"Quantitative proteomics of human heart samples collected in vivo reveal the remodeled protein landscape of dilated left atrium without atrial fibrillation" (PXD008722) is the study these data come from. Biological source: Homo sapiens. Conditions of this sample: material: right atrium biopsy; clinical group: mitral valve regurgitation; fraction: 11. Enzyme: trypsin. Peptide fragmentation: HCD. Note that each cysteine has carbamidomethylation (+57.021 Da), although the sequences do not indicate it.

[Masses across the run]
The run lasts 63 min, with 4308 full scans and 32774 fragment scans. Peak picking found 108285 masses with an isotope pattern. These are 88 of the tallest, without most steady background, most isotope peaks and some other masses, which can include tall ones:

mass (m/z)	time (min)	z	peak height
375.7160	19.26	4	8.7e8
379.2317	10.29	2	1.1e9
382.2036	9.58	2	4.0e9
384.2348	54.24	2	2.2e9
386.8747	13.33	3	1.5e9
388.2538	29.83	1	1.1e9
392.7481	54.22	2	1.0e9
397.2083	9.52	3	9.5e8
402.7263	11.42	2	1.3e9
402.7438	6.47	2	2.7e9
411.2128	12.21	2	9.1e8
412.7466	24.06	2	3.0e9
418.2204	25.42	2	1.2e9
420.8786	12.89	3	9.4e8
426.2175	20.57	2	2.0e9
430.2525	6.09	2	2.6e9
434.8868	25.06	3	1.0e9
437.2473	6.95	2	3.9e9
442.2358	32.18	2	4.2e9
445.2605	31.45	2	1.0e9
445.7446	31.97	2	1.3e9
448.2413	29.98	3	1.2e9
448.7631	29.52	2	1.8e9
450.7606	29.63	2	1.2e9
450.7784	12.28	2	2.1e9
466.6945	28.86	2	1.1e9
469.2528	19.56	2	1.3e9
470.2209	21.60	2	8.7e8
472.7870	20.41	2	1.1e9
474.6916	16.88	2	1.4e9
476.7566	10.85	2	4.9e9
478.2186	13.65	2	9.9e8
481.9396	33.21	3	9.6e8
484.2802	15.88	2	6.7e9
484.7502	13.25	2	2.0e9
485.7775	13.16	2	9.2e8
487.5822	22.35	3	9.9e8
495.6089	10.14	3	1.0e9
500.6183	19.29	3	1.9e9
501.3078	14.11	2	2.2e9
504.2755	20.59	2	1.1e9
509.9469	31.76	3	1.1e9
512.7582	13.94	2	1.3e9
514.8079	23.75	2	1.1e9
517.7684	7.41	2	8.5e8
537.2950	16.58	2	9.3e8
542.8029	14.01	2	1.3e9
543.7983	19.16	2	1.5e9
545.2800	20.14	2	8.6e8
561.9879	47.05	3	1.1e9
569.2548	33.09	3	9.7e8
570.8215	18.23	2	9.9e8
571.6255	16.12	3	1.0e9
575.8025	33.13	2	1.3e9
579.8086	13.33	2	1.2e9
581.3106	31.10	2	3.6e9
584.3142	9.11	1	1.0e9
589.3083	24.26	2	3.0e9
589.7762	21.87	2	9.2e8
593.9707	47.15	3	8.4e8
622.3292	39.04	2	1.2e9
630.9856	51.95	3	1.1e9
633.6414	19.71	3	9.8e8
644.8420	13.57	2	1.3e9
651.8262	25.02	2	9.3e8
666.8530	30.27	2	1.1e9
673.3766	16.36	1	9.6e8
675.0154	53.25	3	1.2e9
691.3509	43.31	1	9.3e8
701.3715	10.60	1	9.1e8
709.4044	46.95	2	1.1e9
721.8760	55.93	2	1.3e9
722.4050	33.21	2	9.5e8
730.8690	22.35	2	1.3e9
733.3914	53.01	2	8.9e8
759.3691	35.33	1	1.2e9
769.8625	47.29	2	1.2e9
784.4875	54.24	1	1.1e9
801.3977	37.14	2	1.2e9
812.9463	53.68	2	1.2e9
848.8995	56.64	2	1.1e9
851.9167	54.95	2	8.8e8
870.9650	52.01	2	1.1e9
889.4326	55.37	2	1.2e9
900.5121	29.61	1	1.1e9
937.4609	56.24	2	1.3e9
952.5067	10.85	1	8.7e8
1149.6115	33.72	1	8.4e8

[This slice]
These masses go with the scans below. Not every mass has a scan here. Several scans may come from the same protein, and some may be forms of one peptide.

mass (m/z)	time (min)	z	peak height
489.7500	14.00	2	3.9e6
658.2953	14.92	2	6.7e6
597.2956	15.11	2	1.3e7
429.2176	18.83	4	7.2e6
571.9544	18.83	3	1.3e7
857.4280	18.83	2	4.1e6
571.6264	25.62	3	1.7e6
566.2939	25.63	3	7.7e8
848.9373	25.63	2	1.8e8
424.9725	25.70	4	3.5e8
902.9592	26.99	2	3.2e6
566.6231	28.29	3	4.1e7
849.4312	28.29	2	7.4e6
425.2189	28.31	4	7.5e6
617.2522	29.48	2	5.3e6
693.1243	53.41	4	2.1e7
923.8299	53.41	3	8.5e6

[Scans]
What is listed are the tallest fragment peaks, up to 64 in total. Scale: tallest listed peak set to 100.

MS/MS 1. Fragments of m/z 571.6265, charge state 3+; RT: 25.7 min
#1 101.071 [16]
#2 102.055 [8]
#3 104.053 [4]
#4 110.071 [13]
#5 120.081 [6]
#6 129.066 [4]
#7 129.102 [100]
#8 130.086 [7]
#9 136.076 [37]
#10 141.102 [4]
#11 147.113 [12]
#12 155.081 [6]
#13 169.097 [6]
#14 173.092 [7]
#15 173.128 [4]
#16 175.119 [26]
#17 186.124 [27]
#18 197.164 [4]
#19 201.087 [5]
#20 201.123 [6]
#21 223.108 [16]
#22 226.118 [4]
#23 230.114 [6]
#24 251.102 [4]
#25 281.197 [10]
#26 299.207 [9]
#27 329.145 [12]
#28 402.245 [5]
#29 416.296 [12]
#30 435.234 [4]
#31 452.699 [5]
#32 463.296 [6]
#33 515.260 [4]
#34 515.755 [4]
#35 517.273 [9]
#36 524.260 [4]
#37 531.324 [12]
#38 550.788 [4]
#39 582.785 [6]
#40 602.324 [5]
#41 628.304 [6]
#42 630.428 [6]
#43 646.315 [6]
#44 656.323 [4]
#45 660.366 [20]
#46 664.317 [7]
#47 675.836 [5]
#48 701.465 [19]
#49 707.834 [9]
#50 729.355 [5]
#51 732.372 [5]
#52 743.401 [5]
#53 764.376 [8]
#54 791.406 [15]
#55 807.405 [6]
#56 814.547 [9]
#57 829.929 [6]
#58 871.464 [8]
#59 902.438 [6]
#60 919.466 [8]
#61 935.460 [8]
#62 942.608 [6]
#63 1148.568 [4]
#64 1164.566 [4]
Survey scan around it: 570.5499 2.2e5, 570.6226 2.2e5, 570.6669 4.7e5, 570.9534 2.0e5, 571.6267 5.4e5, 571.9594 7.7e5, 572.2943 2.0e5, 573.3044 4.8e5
Peptide matches: {"GKLSYTQQM[Oxidation]EDLKR": 0.99}
From: Myosin-6 (MYH6, P13533)
Marked peaks:
175.119: y1+
416.296: y3+
531.324: y4+
660.366: y5+
807.405: y6+
935.460: y7+
1164.566: y9+
582.785: y9++
664.317: y10++
707.834: y11++
764.376: y12++
186.124: b2+
299.207: b3+
743.401: y6-CH4SO+
871.464: y7-CH4SO+
550.788: y9-CH4SO++
675.836: y11-CH4SO++
732.372: y12-CH4SO++
169.097: b2-NH3+
281.197: b3-H2O+
141.102: b3-H2O++
101.071: imm Q
102.055: imm E
104.053: imm M
136.076: imm Y

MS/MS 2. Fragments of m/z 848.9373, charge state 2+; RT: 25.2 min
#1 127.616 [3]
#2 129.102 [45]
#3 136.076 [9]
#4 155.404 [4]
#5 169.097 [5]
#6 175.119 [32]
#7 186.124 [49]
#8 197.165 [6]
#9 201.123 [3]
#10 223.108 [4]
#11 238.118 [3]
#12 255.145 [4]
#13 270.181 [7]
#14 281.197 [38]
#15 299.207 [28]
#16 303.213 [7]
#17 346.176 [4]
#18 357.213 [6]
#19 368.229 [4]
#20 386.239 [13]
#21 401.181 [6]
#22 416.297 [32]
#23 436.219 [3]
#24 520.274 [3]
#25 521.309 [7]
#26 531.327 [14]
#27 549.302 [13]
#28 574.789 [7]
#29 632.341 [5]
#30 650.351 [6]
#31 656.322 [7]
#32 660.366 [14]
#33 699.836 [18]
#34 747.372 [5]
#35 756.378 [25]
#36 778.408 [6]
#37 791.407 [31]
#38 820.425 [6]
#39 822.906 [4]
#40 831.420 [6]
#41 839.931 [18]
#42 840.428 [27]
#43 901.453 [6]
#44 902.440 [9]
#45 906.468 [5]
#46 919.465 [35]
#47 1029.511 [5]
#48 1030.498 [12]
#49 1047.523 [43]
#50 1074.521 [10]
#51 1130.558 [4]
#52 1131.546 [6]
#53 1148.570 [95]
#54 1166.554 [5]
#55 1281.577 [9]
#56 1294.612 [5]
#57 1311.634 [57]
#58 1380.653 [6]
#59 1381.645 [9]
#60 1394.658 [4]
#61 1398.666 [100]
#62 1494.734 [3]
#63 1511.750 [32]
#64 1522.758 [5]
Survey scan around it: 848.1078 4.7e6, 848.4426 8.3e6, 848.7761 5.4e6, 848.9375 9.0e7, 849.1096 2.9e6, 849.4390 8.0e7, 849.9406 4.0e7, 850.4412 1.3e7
Against scan 1, this peptide measures about 16.00 Da lighter. Shared peaks include that scan's b2+, b3+, y1+, y3+, y4+ and y5+. Shifted by that mass, divided by the ion's charge: scan 1's y6+ to 791.407, y7+ to 919.465, y9+ to 1148.570, y9++ to 574.789, y10++ to 656.322.
Peptide matches: {"GKLSYTQQMEDLKR": 0.99}
From: Myosin-6 (MYH6, P13533)
Marked peaks:
175.119: y1+
303.213: y2+
416.297: y3+
531.327: y4+
660.366: y5+
791.407: y6+
919.465: y7+
1047.523: y8+
1148.570: y9+
574.789: y9++
1311.634: y10+
656.322: y10++
1398.666: y11+
699.836: y11++
1511.750: y12+
756.378: y12++
820.425: y13++
186.124: b2+
299.207: b3+
386.239: b4+
549.302: b5+
650.351: b6+
778.408: b7+
906.468: b8+
1166.554: b10+
1281.577: b11+
1394.658: b12+
1522.758: b13+
901.453: y7-H2O+
902.440: y7-NH3+
1029.511: y8-H2O+
1030.498: y8-NH3+
1130.558: y9-H2O+
1131.546: y9-NH3+
1294.612: y10-NH3+
1380.653: y11-H2O+
1381.645: y11-NH3+
1494.734: y12-NH3+
747.372: y12-H2O++
169.097: b2-NH3+
281.197: b3-H2O+
368.229: b4-H2O+
632.341: b6-H2O+
521.309: a5+
839.931: prec-H2O++
840.428: prec-NH3++
201.123: int(LS)
357.213: int(DLK)
136.076: imm Y

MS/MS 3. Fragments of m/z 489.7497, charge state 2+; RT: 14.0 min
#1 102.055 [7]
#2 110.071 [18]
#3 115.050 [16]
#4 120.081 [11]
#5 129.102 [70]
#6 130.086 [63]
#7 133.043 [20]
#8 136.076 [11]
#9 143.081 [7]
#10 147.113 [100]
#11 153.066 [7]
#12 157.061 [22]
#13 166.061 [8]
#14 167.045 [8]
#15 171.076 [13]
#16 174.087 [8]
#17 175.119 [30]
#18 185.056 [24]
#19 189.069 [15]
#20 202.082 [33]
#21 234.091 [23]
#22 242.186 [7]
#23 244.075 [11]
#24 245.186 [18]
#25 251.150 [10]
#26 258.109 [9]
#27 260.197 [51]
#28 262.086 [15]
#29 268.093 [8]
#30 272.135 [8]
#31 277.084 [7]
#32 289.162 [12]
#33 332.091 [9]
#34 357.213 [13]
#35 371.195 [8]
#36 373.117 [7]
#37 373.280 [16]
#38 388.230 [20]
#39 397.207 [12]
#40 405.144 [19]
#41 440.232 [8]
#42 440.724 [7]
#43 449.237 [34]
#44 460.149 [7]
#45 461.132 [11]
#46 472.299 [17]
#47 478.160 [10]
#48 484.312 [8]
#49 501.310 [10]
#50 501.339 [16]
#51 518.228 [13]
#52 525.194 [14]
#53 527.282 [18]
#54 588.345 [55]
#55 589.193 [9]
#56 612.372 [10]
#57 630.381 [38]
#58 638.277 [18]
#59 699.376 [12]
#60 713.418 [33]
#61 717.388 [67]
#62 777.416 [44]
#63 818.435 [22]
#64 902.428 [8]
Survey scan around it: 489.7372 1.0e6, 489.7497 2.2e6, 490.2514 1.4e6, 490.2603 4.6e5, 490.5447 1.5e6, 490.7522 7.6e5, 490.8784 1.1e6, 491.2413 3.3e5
Peptide matches: {"SNM[Oxidation]EQIIK": 0.99}
From: Myosin-6 (MYH6, P13533) (or a close relative)
Marked peaks:
147.113: y1+
260.197: y2+
373.280: y3+
501.339: y4+
630.381: y5+
777.416: y6+
202.082: b2+
478.160: b4+
129.102: y1-H2O+
130.086: y1-NH3+
242.186: y2-H2O+
484.312: y4-NH3+
612.372: y5-H2O+
713.418: y6-CH4SO+
185.056: b2-NH3+
332.091: b3-NH3+
460.149: b4-H2O+
461.132: b4-NH3+
589.193: b5-NH3+
174.087: a2+
371.195: int(EQI)
405.144: int(M[Oxidation]EQ)
518.228: int(M[Oxidation]EQI)
102.055: imm E

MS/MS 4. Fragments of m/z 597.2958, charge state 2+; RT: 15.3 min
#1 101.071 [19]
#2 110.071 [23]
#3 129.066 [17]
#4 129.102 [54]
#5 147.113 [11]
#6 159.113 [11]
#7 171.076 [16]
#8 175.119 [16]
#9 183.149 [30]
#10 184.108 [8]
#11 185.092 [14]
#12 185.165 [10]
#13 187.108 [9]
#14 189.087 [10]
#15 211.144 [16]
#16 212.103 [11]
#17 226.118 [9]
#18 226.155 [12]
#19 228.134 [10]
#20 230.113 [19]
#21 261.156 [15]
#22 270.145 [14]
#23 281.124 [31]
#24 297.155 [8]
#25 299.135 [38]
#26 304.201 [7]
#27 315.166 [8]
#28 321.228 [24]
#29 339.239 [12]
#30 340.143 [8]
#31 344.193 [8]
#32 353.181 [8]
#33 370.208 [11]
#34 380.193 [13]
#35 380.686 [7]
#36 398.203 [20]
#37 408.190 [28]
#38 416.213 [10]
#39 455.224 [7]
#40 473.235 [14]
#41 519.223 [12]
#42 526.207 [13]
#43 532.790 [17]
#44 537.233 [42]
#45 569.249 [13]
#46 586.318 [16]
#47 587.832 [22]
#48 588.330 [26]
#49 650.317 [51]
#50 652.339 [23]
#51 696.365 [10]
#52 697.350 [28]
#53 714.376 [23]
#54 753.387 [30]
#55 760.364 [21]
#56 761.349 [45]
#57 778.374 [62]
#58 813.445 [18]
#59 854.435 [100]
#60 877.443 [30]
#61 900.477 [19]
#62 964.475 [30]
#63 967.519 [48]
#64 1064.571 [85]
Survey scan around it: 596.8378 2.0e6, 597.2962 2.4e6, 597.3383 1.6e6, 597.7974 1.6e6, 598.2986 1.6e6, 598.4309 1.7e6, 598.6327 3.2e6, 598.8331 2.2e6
Peptide matches: {"GATSVQIEM[Oxidation]NK": 0.99}
From: Myosin-6 (MYH6, P13533) (or a close relative)
Marked peaks:
147.113: y1+
261.156: y2+
408.190: y3+
537.233: y4+
650.317: y5+
778.374: y6+
877.443: y7+
964.475: y8+
129.066: b2+
230.113: b3+
416.213: b5+
129.102: y1-H2O+
344.193: y3-CH4SO+
473.235: y4-CH4SO+
519.223: y4-H2O+
586.318: y5-CH4SO+
714.376: y6-CH4SO+
760.364: y6-H2O+
761.349: y6-NH3+
380.686: y6-H2O++
813.445: y7-CH4SO+
900.477: y8-CH4SO+
212.103: b3-H2O+
299.135: b4-H2O+
398.203: b5-H2O+
101.071: a2+
297.155: int(SVQ-H2O)
315.166: int(SVQ)

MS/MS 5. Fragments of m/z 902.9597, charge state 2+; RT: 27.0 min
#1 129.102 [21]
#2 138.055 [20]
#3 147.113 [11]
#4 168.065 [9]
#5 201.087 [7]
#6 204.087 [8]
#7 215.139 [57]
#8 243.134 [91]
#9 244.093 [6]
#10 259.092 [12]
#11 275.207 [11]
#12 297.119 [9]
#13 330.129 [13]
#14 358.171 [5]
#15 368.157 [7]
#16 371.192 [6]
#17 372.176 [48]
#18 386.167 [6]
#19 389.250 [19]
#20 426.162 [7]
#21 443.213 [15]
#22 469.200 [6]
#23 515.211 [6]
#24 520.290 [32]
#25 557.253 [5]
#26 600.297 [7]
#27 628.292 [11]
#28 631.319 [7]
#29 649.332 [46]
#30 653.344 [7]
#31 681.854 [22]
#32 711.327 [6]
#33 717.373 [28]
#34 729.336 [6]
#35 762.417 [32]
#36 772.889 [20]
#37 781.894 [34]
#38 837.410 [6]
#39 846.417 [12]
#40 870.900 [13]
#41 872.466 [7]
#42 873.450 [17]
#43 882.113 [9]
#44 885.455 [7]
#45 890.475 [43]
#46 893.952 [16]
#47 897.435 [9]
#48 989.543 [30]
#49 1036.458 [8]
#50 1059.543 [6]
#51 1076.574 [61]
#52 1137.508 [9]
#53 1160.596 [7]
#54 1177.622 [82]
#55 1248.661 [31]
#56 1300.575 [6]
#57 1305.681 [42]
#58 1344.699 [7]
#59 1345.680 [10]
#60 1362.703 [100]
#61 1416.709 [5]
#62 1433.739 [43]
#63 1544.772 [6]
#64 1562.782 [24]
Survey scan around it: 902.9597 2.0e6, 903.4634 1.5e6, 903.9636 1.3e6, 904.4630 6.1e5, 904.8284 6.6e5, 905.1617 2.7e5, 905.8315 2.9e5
Peptide matches: {"LEEAGGATSVQIEMNKK": 0.99}
From: Myosin-6 (MYH6, P13533) (or a close relative)
Marked peaks:
147.113: y1+
275.207: y2+
389.250: y3+
520.290: y4+
649.332: y5+
762.417: y6+
890.475: y7+
989.543: y8+
1076.574: y9+
1177.622: y10+
1248.661: y11+
1305.681: y12+
653.344: y12++
1362.703: y13+
681.854: y13++
1433.739: y14+
717.373: y14++
1562.782: y15+
781.894: y15++
846.417: y16++
243.134: b2+
372.176: b3+
443.213: b4+
557.253: b6+
628.292: b7+
729.336: b8+
129.102: y1-H2O+
631.319: y5-H2O+
872.466: y7-H2O+
873.450: y7-NH3+
1059.543: y9-NH3+
1160.596: y10-NH3+
1344.699: y13-H2O+
1345.680: y13-NH3+
1416.709: y14-NH3+
1544.772: y15-H2O+
772.889: y15-H2O++
837.410: y16-H2O++
711.327: b8-H2O+
897.435: b10-H2O+
215.139: a2+
600.297: a7+
893.952: prec-H2O++
201.087: int(EA)
259.092: int(EE)
330.129: int(EEA)
371.192: int(QIE)

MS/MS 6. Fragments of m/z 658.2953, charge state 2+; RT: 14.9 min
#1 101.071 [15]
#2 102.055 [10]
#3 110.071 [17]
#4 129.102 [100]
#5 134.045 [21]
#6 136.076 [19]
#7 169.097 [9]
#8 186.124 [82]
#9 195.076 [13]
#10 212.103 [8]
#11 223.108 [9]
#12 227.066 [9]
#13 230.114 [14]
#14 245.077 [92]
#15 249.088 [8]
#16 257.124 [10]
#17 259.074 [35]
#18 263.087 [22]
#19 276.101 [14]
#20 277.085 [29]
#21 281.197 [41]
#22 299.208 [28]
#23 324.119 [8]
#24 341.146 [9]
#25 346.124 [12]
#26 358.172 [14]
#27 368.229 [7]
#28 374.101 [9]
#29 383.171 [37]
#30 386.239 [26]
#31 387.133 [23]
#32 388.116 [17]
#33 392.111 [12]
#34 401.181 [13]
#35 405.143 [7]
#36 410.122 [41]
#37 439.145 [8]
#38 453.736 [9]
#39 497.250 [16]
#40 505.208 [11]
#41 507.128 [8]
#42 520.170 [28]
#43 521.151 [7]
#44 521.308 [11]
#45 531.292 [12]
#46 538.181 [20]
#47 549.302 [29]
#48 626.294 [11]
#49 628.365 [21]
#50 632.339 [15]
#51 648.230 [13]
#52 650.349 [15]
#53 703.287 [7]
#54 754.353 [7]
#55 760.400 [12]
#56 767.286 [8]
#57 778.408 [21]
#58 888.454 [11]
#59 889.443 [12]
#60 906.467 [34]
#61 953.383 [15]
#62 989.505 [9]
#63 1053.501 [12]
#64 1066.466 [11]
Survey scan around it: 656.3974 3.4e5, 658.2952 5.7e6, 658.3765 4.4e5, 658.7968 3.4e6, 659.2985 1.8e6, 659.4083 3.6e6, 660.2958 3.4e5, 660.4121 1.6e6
Relative to scan 1, this peptide measures about 397.28 Da lighter. The peaks in common include that scan's b2+ and b3+. Moved by the same mass: scan 1's y4+ to 134.045 (y1+ here), y5+ to 263.087 (y2+ here), y6+ to 410.122 (y3+ here), y7+ to 538.181 (y4+ here), y9+ to 767.286 (y6+ here).
Peptide matches: {"GKLSYTQQM[Oxidation]ED": 0.99}
From: Myosin-6 (MYH6, P13533)
Marked peaks:
134.045: y1+
263.087: y2+
410.122: y3+
538.181: y4+
767.286: y6+
186.124: b2+
299.208: b3+
386.239: b4+
549.302: b5+
650.349: b6+
778.408: b7+
906.467: b8+
453.736: b8++
1053.501: b9+
245.077: y2-H2O+
346.124: y3-CH4SO+
392.111: y3-H2O+
520.170: y4-H2O+
521.151: y4-NH3+
648.230: y5-H2O+
703.287: y6-CH4SO+
953.383: y8-CH4SO+
1066.466: y9-CH4SO+
169.097: b2-NH3+
281.197: b3-H2O+
368.229: b4-H2O+
531.292: b5-H2O+
632.339: b6-H2O+
760.400: b7-H2O+
888.454: b8-H2O+
889.443: b8-NH3+
989.505: b9-CH4SO+
521.308: a5+
626.294: prec-CH4SO++
212.103: int(TQ-H2O)
230.114: int(TQ)
249.088: int(M[Oxidation]E-CO)
257.124: int(QQ)
259.074: int(M[Oxidation]E-H2O)
276.101: int(QM[Oxidation])
277.085: int(M[Oxidation]E)
358.172: int(TQQ)
387.133: int(QM[Oxidation]E-H2O)
405.143: int(QM[Oxidation]E)
505.208: int(TQQM[Oxidation])
101.071: imm Q
102.055: imm E
136.076: imm Y

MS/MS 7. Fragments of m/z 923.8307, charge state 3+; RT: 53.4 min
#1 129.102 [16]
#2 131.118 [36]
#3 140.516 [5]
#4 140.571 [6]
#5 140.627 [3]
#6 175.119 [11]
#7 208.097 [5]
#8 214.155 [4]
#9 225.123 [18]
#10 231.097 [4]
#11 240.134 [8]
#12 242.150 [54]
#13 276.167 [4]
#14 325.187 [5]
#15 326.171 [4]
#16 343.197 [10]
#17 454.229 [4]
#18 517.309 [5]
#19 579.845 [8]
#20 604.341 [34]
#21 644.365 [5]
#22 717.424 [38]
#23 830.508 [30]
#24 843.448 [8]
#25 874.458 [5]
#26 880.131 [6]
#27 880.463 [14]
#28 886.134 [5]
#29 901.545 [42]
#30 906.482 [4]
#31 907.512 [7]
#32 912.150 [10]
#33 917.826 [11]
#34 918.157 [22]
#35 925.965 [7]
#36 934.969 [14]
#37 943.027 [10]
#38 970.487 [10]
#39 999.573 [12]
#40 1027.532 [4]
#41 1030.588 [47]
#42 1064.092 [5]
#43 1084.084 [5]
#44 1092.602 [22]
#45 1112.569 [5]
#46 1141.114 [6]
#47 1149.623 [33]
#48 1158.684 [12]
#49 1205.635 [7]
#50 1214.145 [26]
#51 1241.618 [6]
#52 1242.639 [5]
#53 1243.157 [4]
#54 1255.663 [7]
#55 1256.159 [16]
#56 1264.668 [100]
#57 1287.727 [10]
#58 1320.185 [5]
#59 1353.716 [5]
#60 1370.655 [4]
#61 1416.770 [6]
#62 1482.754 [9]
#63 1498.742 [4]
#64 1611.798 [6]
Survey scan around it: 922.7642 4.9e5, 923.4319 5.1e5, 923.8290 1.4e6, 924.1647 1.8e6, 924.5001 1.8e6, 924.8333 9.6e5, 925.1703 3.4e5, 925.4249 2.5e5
Peptide matches: {"LQTENGELARQLEEKEALISQLTR": 0.99}
From: Myosin-6 (MYH6, P13533)
Marked peaks:
175.119: y1+
276.167: y2+
517.309: y4+
604.341: y5+
717.424: y6+
830.508: y7+
901.545: y8+
1030.588: y9+
1158.684: y10+
579.845: y10++
1287.727: y11+
644.365: y11++
1416.770: y12+
907.512: y15++
943.027: y16++
999.573: y17++
1064.092: y18++
1092.602: y19++
1149.623: y20++
1214.145: y21++
1264.668: y22++
843.448: y22+++
886.134: y23+++
242.150: b2+
343.197: b3+
1112.569: b10+
1353.716: b12+
1482.754: b13+
1611.798: b14+
934.969: b16++
970.487: b17++
1084.084: y19-NH3++
1141.114: y20-NH3++
1205.635: y21-NH3++
1255.663: y22-H2O++
1256.159: y22-NH3++
1320.185: y23-NH3++
225.123: b2-NH3+
325.187: b3-H2O+
326.171: b3-NH3+
454.229: b4-H2O+
925.965: b16-H2O++
214.155: a2+
917.826: prec-H2O+++
918.157: prec-NH3+++
231.097: int(TE)

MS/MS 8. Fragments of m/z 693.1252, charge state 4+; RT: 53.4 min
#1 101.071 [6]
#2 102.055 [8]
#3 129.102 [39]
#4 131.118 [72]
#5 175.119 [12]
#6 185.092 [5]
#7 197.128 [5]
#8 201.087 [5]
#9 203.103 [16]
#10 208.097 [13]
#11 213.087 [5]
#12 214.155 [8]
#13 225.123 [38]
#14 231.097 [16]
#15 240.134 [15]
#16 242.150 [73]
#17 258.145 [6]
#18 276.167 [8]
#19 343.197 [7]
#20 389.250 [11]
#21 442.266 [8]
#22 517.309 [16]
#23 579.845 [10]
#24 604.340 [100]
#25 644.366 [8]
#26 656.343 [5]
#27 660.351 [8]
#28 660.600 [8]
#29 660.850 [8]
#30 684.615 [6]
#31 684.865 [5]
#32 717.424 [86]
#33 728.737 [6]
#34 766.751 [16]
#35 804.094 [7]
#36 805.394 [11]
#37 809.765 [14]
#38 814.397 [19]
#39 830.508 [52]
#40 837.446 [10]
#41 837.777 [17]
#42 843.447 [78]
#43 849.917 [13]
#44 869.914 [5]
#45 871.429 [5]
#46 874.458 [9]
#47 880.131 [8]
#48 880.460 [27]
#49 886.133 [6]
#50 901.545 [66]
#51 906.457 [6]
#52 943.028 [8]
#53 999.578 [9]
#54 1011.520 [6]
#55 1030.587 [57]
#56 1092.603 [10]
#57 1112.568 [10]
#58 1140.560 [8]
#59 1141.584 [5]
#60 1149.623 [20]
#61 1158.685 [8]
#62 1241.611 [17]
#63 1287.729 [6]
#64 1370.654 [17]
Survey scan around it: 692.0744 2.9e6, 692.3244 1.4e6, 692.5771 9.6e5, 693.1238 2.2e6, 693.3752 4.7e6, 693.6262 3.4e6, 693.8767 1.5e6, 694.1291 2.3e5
Same neutral mass as scan 7, in a different charge state and at about the same time. Recurring here: that scan's y11+, y11++, y16++, y17++, y19++, y20++, y22+++ and y23+++.
Peptide matches: {"LQTENGELARQLEEKEALISQLTR": 0.99}
From: Myosin-6 (MYH6, P13533)
Marked peaks:
175.119: y1+
276.167: y2+
389.250: y3+
517.309: y4+
604.340: y5+
717.424: y6+
830.508: y7+
901.545: y8+
1030.587: y9+
1158.685: y10+
579.845: y10++
1287.729: y11+
644.366: y11++
943.028: y16++
999.578: y17++
1092.603: y19++
728.737: y19+++
1149.623: y20++
766.751: y20+++
809.765: y21+++
843.447: y22+++
886.133: y23+++
242.150: b2+
343.197: b3+
1112.568: b10+
225.123: b2-NH3+
214.155: a2+
201.087: int(EA)
203.103: int(TE-CO)
213.087: int(TE-H2O)
231.097: int(TE)
240.134: int(EK-H2O)
258.145: int(EK)
442.266: int(KEAL)
101.071: imm Q
102.055: imm E

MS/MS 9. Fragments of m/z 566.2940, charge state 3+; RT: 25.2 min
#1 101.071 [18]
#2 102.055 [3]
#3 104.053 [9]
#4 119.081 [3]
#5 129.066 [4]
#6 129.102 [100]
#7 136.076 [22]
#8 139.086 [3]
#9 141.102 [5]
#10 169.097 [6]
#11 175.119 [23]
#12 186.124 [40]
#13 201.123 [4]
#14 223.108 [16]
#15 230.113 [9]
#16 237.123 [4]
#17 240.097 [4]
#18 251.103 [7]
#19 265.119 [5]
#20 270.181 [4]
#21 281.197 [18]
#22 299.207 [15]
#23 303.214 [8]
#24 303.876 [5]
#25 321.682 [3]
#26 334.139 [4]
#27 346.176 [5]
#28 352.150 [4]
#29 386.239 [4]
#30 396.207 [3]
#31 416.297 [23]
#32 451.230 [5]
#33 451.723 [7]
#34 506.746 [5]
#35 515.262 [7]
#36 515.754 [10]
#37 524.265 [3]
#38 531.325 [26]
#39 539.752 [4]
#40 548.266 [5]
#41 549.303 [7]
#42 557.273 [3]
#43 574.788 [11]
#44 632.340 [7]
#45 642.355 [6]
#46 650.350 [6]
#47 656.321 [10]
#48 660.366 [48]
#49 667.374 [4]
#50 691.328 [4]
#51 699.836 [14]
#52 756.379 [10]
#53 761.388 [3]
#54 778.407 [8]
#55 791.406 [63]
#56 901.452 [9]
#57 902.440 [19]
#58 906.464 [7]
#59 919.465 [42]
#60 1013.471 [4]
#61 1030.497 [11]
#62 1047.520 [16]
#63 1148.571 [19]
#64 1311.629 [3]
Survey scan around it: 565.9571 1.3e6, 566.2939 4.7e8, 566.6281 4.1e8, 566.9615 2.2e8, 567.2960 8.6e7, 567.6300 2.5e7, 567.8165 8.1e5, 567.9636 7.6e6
Same neutral mass as scan 2, at another charge and at about the same time. Recurring here: scan 2's y7+, y8+, y9+, y9++, y10+, y10++, y11++ and y12++.
Peptide matches: {"GKLSYTQQMEDLKR": 0.99}
From: Myosin-6 (MYH6, P13533)
Marked peaks:
175.119: y1+
303.214: y2+
416.297: y3+
531.325: y4+
660.366: y5+
791.406: y6+
396.207: y6++
919.465: y7+
1047.520: y8+
524.265: y8++
1148.571: y9+
574.788: y9++
1311.629: y10+
656.321: y10++
699.836: y11++
756.379: y12++
186.124: b2+
299.207: b3+
386.239: b4+
549.303: b5+
650.350: b6+
778.407: b7+
906.464: b8+
642.355: y5-H2O+
321.682: y5-H2O++
901.452: y7-H2O+
902.440: y7-NH3+
451.230: y7-H2O++
451.723: y7-NH3++
1030.497: y8-NH3+
515.262: y8-H2O++
515.754: y8-NH3++
691.328: y11-NH3++
169.097: b2-NH3+
281.197: b3-H2O+
141.102: b3-H2O++
632.340: b6-H2O+
761.388: b7-NH3+
201.123: int(LS)
223.108: int(SY-CO)
230.113: int(TQ)
237.123: int(YT-CO)
251.103: int(SY)
265.119: int(YT)
334.139: int(SYT-H2O)
352.150: int(SYT)
101.071: imm Q
102.055: imm E
104.053: imm M
136.076: imm Y

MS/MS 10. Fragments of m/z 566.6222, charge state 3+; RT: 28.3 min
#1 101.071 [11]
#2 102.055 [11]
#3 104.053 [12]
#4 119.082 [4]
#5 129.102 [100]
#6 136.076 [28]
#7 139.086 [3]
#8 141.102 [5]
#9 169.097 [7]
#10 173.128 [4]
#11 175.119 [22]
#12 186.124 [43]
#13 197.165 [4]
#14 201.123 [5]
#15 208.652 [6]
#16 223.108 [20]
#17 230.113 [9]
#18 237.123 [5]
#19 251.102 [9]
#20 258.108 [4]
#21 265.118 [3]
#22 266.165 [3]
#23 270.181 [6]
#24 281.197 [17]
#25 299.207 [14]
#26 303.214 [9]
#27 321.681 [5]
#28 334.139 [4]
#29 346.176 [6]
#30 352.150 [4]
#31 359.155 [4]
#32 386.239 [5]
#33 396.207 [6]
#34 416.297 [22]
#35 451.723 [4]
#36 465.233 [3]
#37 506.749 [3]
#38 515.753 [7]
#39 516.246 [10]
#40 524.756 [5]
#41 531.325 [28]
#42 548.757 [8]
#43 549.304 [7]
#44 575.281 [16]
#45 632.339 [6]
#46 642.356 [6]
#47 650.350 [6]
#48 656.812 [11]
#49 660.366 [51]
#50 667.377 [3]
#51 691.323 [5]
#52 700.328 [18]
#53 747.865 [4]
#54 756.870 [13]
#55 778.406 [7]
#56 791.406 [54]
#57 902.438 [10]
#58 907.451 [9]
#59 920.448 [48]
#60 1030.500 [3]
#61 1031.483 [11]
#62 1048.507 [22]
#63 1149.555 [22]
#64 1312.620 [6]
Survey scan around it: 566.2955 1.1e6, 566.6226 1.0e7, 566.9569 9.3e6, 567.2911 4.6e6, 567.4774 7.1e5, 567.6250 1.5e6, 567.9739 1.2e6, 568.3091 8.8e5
Compared with scan 9, the neutral mass is about 0.98 Da heavier. Recurring here: that scan's b7+, y1+, y2+, y3+, y4+, y5+, y6+ and y6++. Shifted by that mass, divided by the ion's charge: that scan's b8+ to 907.451, y7+ to 920.448, y8+ to 1048.507, y8++ to 524.756, y9+ to 1149.555.
Peptide matches: {"GKLSYTQQ[Deamidated]MEDLKR": 0.99}
From: Myosin-6 (MYH6, P13533)
Marked peaks:
175.119: y1+
303.214: y2+
416.297: y3+
208.652: y3++
531.325: y4+
266.165: y4++
660.366: y5+
791.406: y6+
396.207: y6++
920.448: y7+
1048.507: y8+
524.756: y8++
1149.555: y9+
575.281: y9++
1312.620: y10+
656.812: y10++
700.328: y11++
756.870: y12++
186.124: b2+
299.207: b3+
386.239: b4+
549.304: b5+
650.350: b6+
778.406: b7+
907.451: b8+
642.356: y5-H2O+
321.681: y5-H2O++
902.438: y7-H2O+
451.723: y7-H2O++
1030.500: y8-H2O+
1031.483: y8-NH3+
515.753: y8-H2O++
516.246: y8-NH3++
691.323: y11-H2O++
747.865: y12-H2O++
169.097: b2-NH3+
281.197: b3-H2O+
141.102: b3-H2O++
632.339: b6-H2O+
173.128: int(LS-CO)
201.123: int(LS)
223.108: int(SY-CO)
230.113: int(TQ)
237.123: int(YT-CO)
251.102: int(SY)
258.108: int(QQ[Deamidated])
265.118: int(YT)
334.139: int(SYT-H2O)
352.150: int(SYT)
359.155: int(TQQ[Deamidated])
465.233: int(LSYT)
101.071: imm Q
102.055: imm E
104.053: imm M
136.076: imm Y

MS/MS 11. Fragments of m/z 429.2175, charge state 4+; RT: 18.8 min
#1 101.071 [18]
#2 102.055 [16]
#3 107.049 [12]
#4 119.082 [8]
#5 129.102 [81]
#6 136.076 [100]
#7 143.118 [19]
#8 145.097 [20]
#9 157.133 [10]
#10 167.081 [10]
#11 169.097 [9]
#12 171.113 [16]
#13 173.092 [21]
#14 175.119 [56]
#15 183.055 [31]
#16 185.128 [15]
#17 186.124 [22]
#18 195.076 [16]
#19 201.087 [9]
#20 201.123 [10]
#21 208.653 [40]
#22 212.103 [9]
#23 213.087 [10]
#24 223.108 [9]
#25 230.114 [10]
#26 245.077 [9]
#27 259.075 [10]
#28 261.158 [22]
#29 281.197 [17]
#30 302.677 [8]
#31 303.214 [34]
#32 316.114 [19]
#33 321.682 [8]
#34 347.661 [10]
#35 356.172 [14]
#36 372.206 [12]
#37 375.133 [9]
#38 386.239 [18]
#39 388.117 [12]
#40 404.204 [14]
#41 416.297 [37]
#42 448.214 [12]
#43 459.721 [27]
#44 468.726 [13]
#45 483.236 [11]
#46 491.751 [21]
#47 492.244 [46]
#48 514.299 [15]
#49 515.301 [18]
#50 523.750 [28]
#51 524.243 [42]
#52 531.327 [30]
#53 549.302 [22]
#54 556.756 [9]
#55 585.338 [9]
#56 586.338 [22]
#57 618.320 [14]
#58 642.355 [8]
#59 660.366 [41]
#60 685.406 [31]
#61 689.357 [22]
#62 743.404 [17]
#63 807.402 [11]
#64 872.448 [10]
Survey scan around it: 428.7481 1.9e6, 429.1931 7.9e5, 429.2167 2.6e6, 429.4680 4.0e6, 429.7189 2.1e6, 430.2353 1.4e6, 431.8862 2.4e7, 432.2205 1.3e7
Against scan 1, the neutral mass is about 0.98 Da heavier. Recurring here: that scan's b2+, y1+, y3+, y4+, y5+ and y6+.
Peptide matches: {"GKLSYTQQ[Deamidated]M[Oxidation]EDLKR": 0.90, "GKLSYTQ[Deamidated]QM[Oxidation]EDLKR": 0.05}
From: Myosin-6 (MYH6, P13533)
Marked peaks for the leading candidate:
175.119: y1+
303.214: y2+
416.297: y3+
208.653: y3++
531.327: y4+
660.366: y5+
807.402: y6+
404.204: y6++
468.726: y7++
186.124: b2+
386.239: b4+
549.302: b5+
514.299: y4-NH3+
642.355: y5-H2O+
321.682: y5-H2O++
743.404: y6-CH4SO+
372.206: y6-CH4SO++
872.448: y7-CH4SO+
459.721: y7-H2O++
523.750: y8-H2O++
524.243: y8-NH3++
169.097: b2-NH3+
281.197: b3-H2O+
201.123: int(LS)
212.103: int(TQ-H2O)
230.114: int(TQ)
245.077: int(ED)
101.071: imm Q
102.055: imm E
136.076: imm Y

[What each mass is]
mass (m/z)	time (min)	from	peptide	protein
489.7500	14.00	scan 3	SNM[Oxidation]EQIIK	MYH6 (or a close relative)
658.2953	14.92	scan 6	GKLSYTQQM[Oxidation]ED	MYH6
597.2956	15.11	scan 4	GATSVQIEM[Oxidation]NK	MYH6 (or a close relative)
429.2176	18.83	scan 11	GKLSYTQQ[Deamidated]M[Oxidation]EDLKR (site uncertain)	MYH6
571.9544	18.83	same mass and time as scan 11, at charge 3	GKLSYTQQ[Deamidated]M[Oxidation]EDLKR (site uncertain)	MYH6
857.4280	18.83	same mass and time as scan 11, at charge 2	GKLSYTQQ[Deamidated]M[Oxidation]EDLKR (site uncertain)	MYH6
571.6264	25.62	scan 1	GKLSYTQQM[Oxidation]EDLKR	MYH6
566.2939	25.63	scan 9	GKLSYTQQMEDLKR	MYH6
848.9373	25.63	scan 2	GKLSYTQQMEDLKR	MYH6
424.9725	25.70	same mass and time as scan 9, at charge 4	GKLSYTQQMEDLKR	MYH6
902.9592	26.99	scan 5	LEEAGGATSVQIEMNKK	MYH6 (or a close relative)
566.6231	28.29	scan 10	GKLSYTQQ[Deamidated]MEDLKR	MYH6
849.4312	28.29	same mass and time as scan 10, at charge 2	GKLSYTQQ[Deamidated]MEDLKR	MYH6
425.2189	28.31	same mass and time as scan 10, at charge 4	GKLSYTQQ[Deamidated]MEDLKR	MYH6
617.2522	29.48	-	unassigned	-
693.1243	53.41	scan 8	LQTENGELARQLEEKEALISQLTR	MYH6
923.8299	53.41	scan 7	LQTENGELARQLEEKEALISQLTR	MYH6

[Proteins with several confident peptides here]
- Scans 1, 2, 3, 4, 5, 6, 7, 8, 9, 10 and 11: 6 peptides of Myosin-6 (MYH6, P13533). These scans cover residues 1152-1168, 1235-1242 and 1282-1319 of its 1939 residues. 3 of the peptides could also come from a close relative.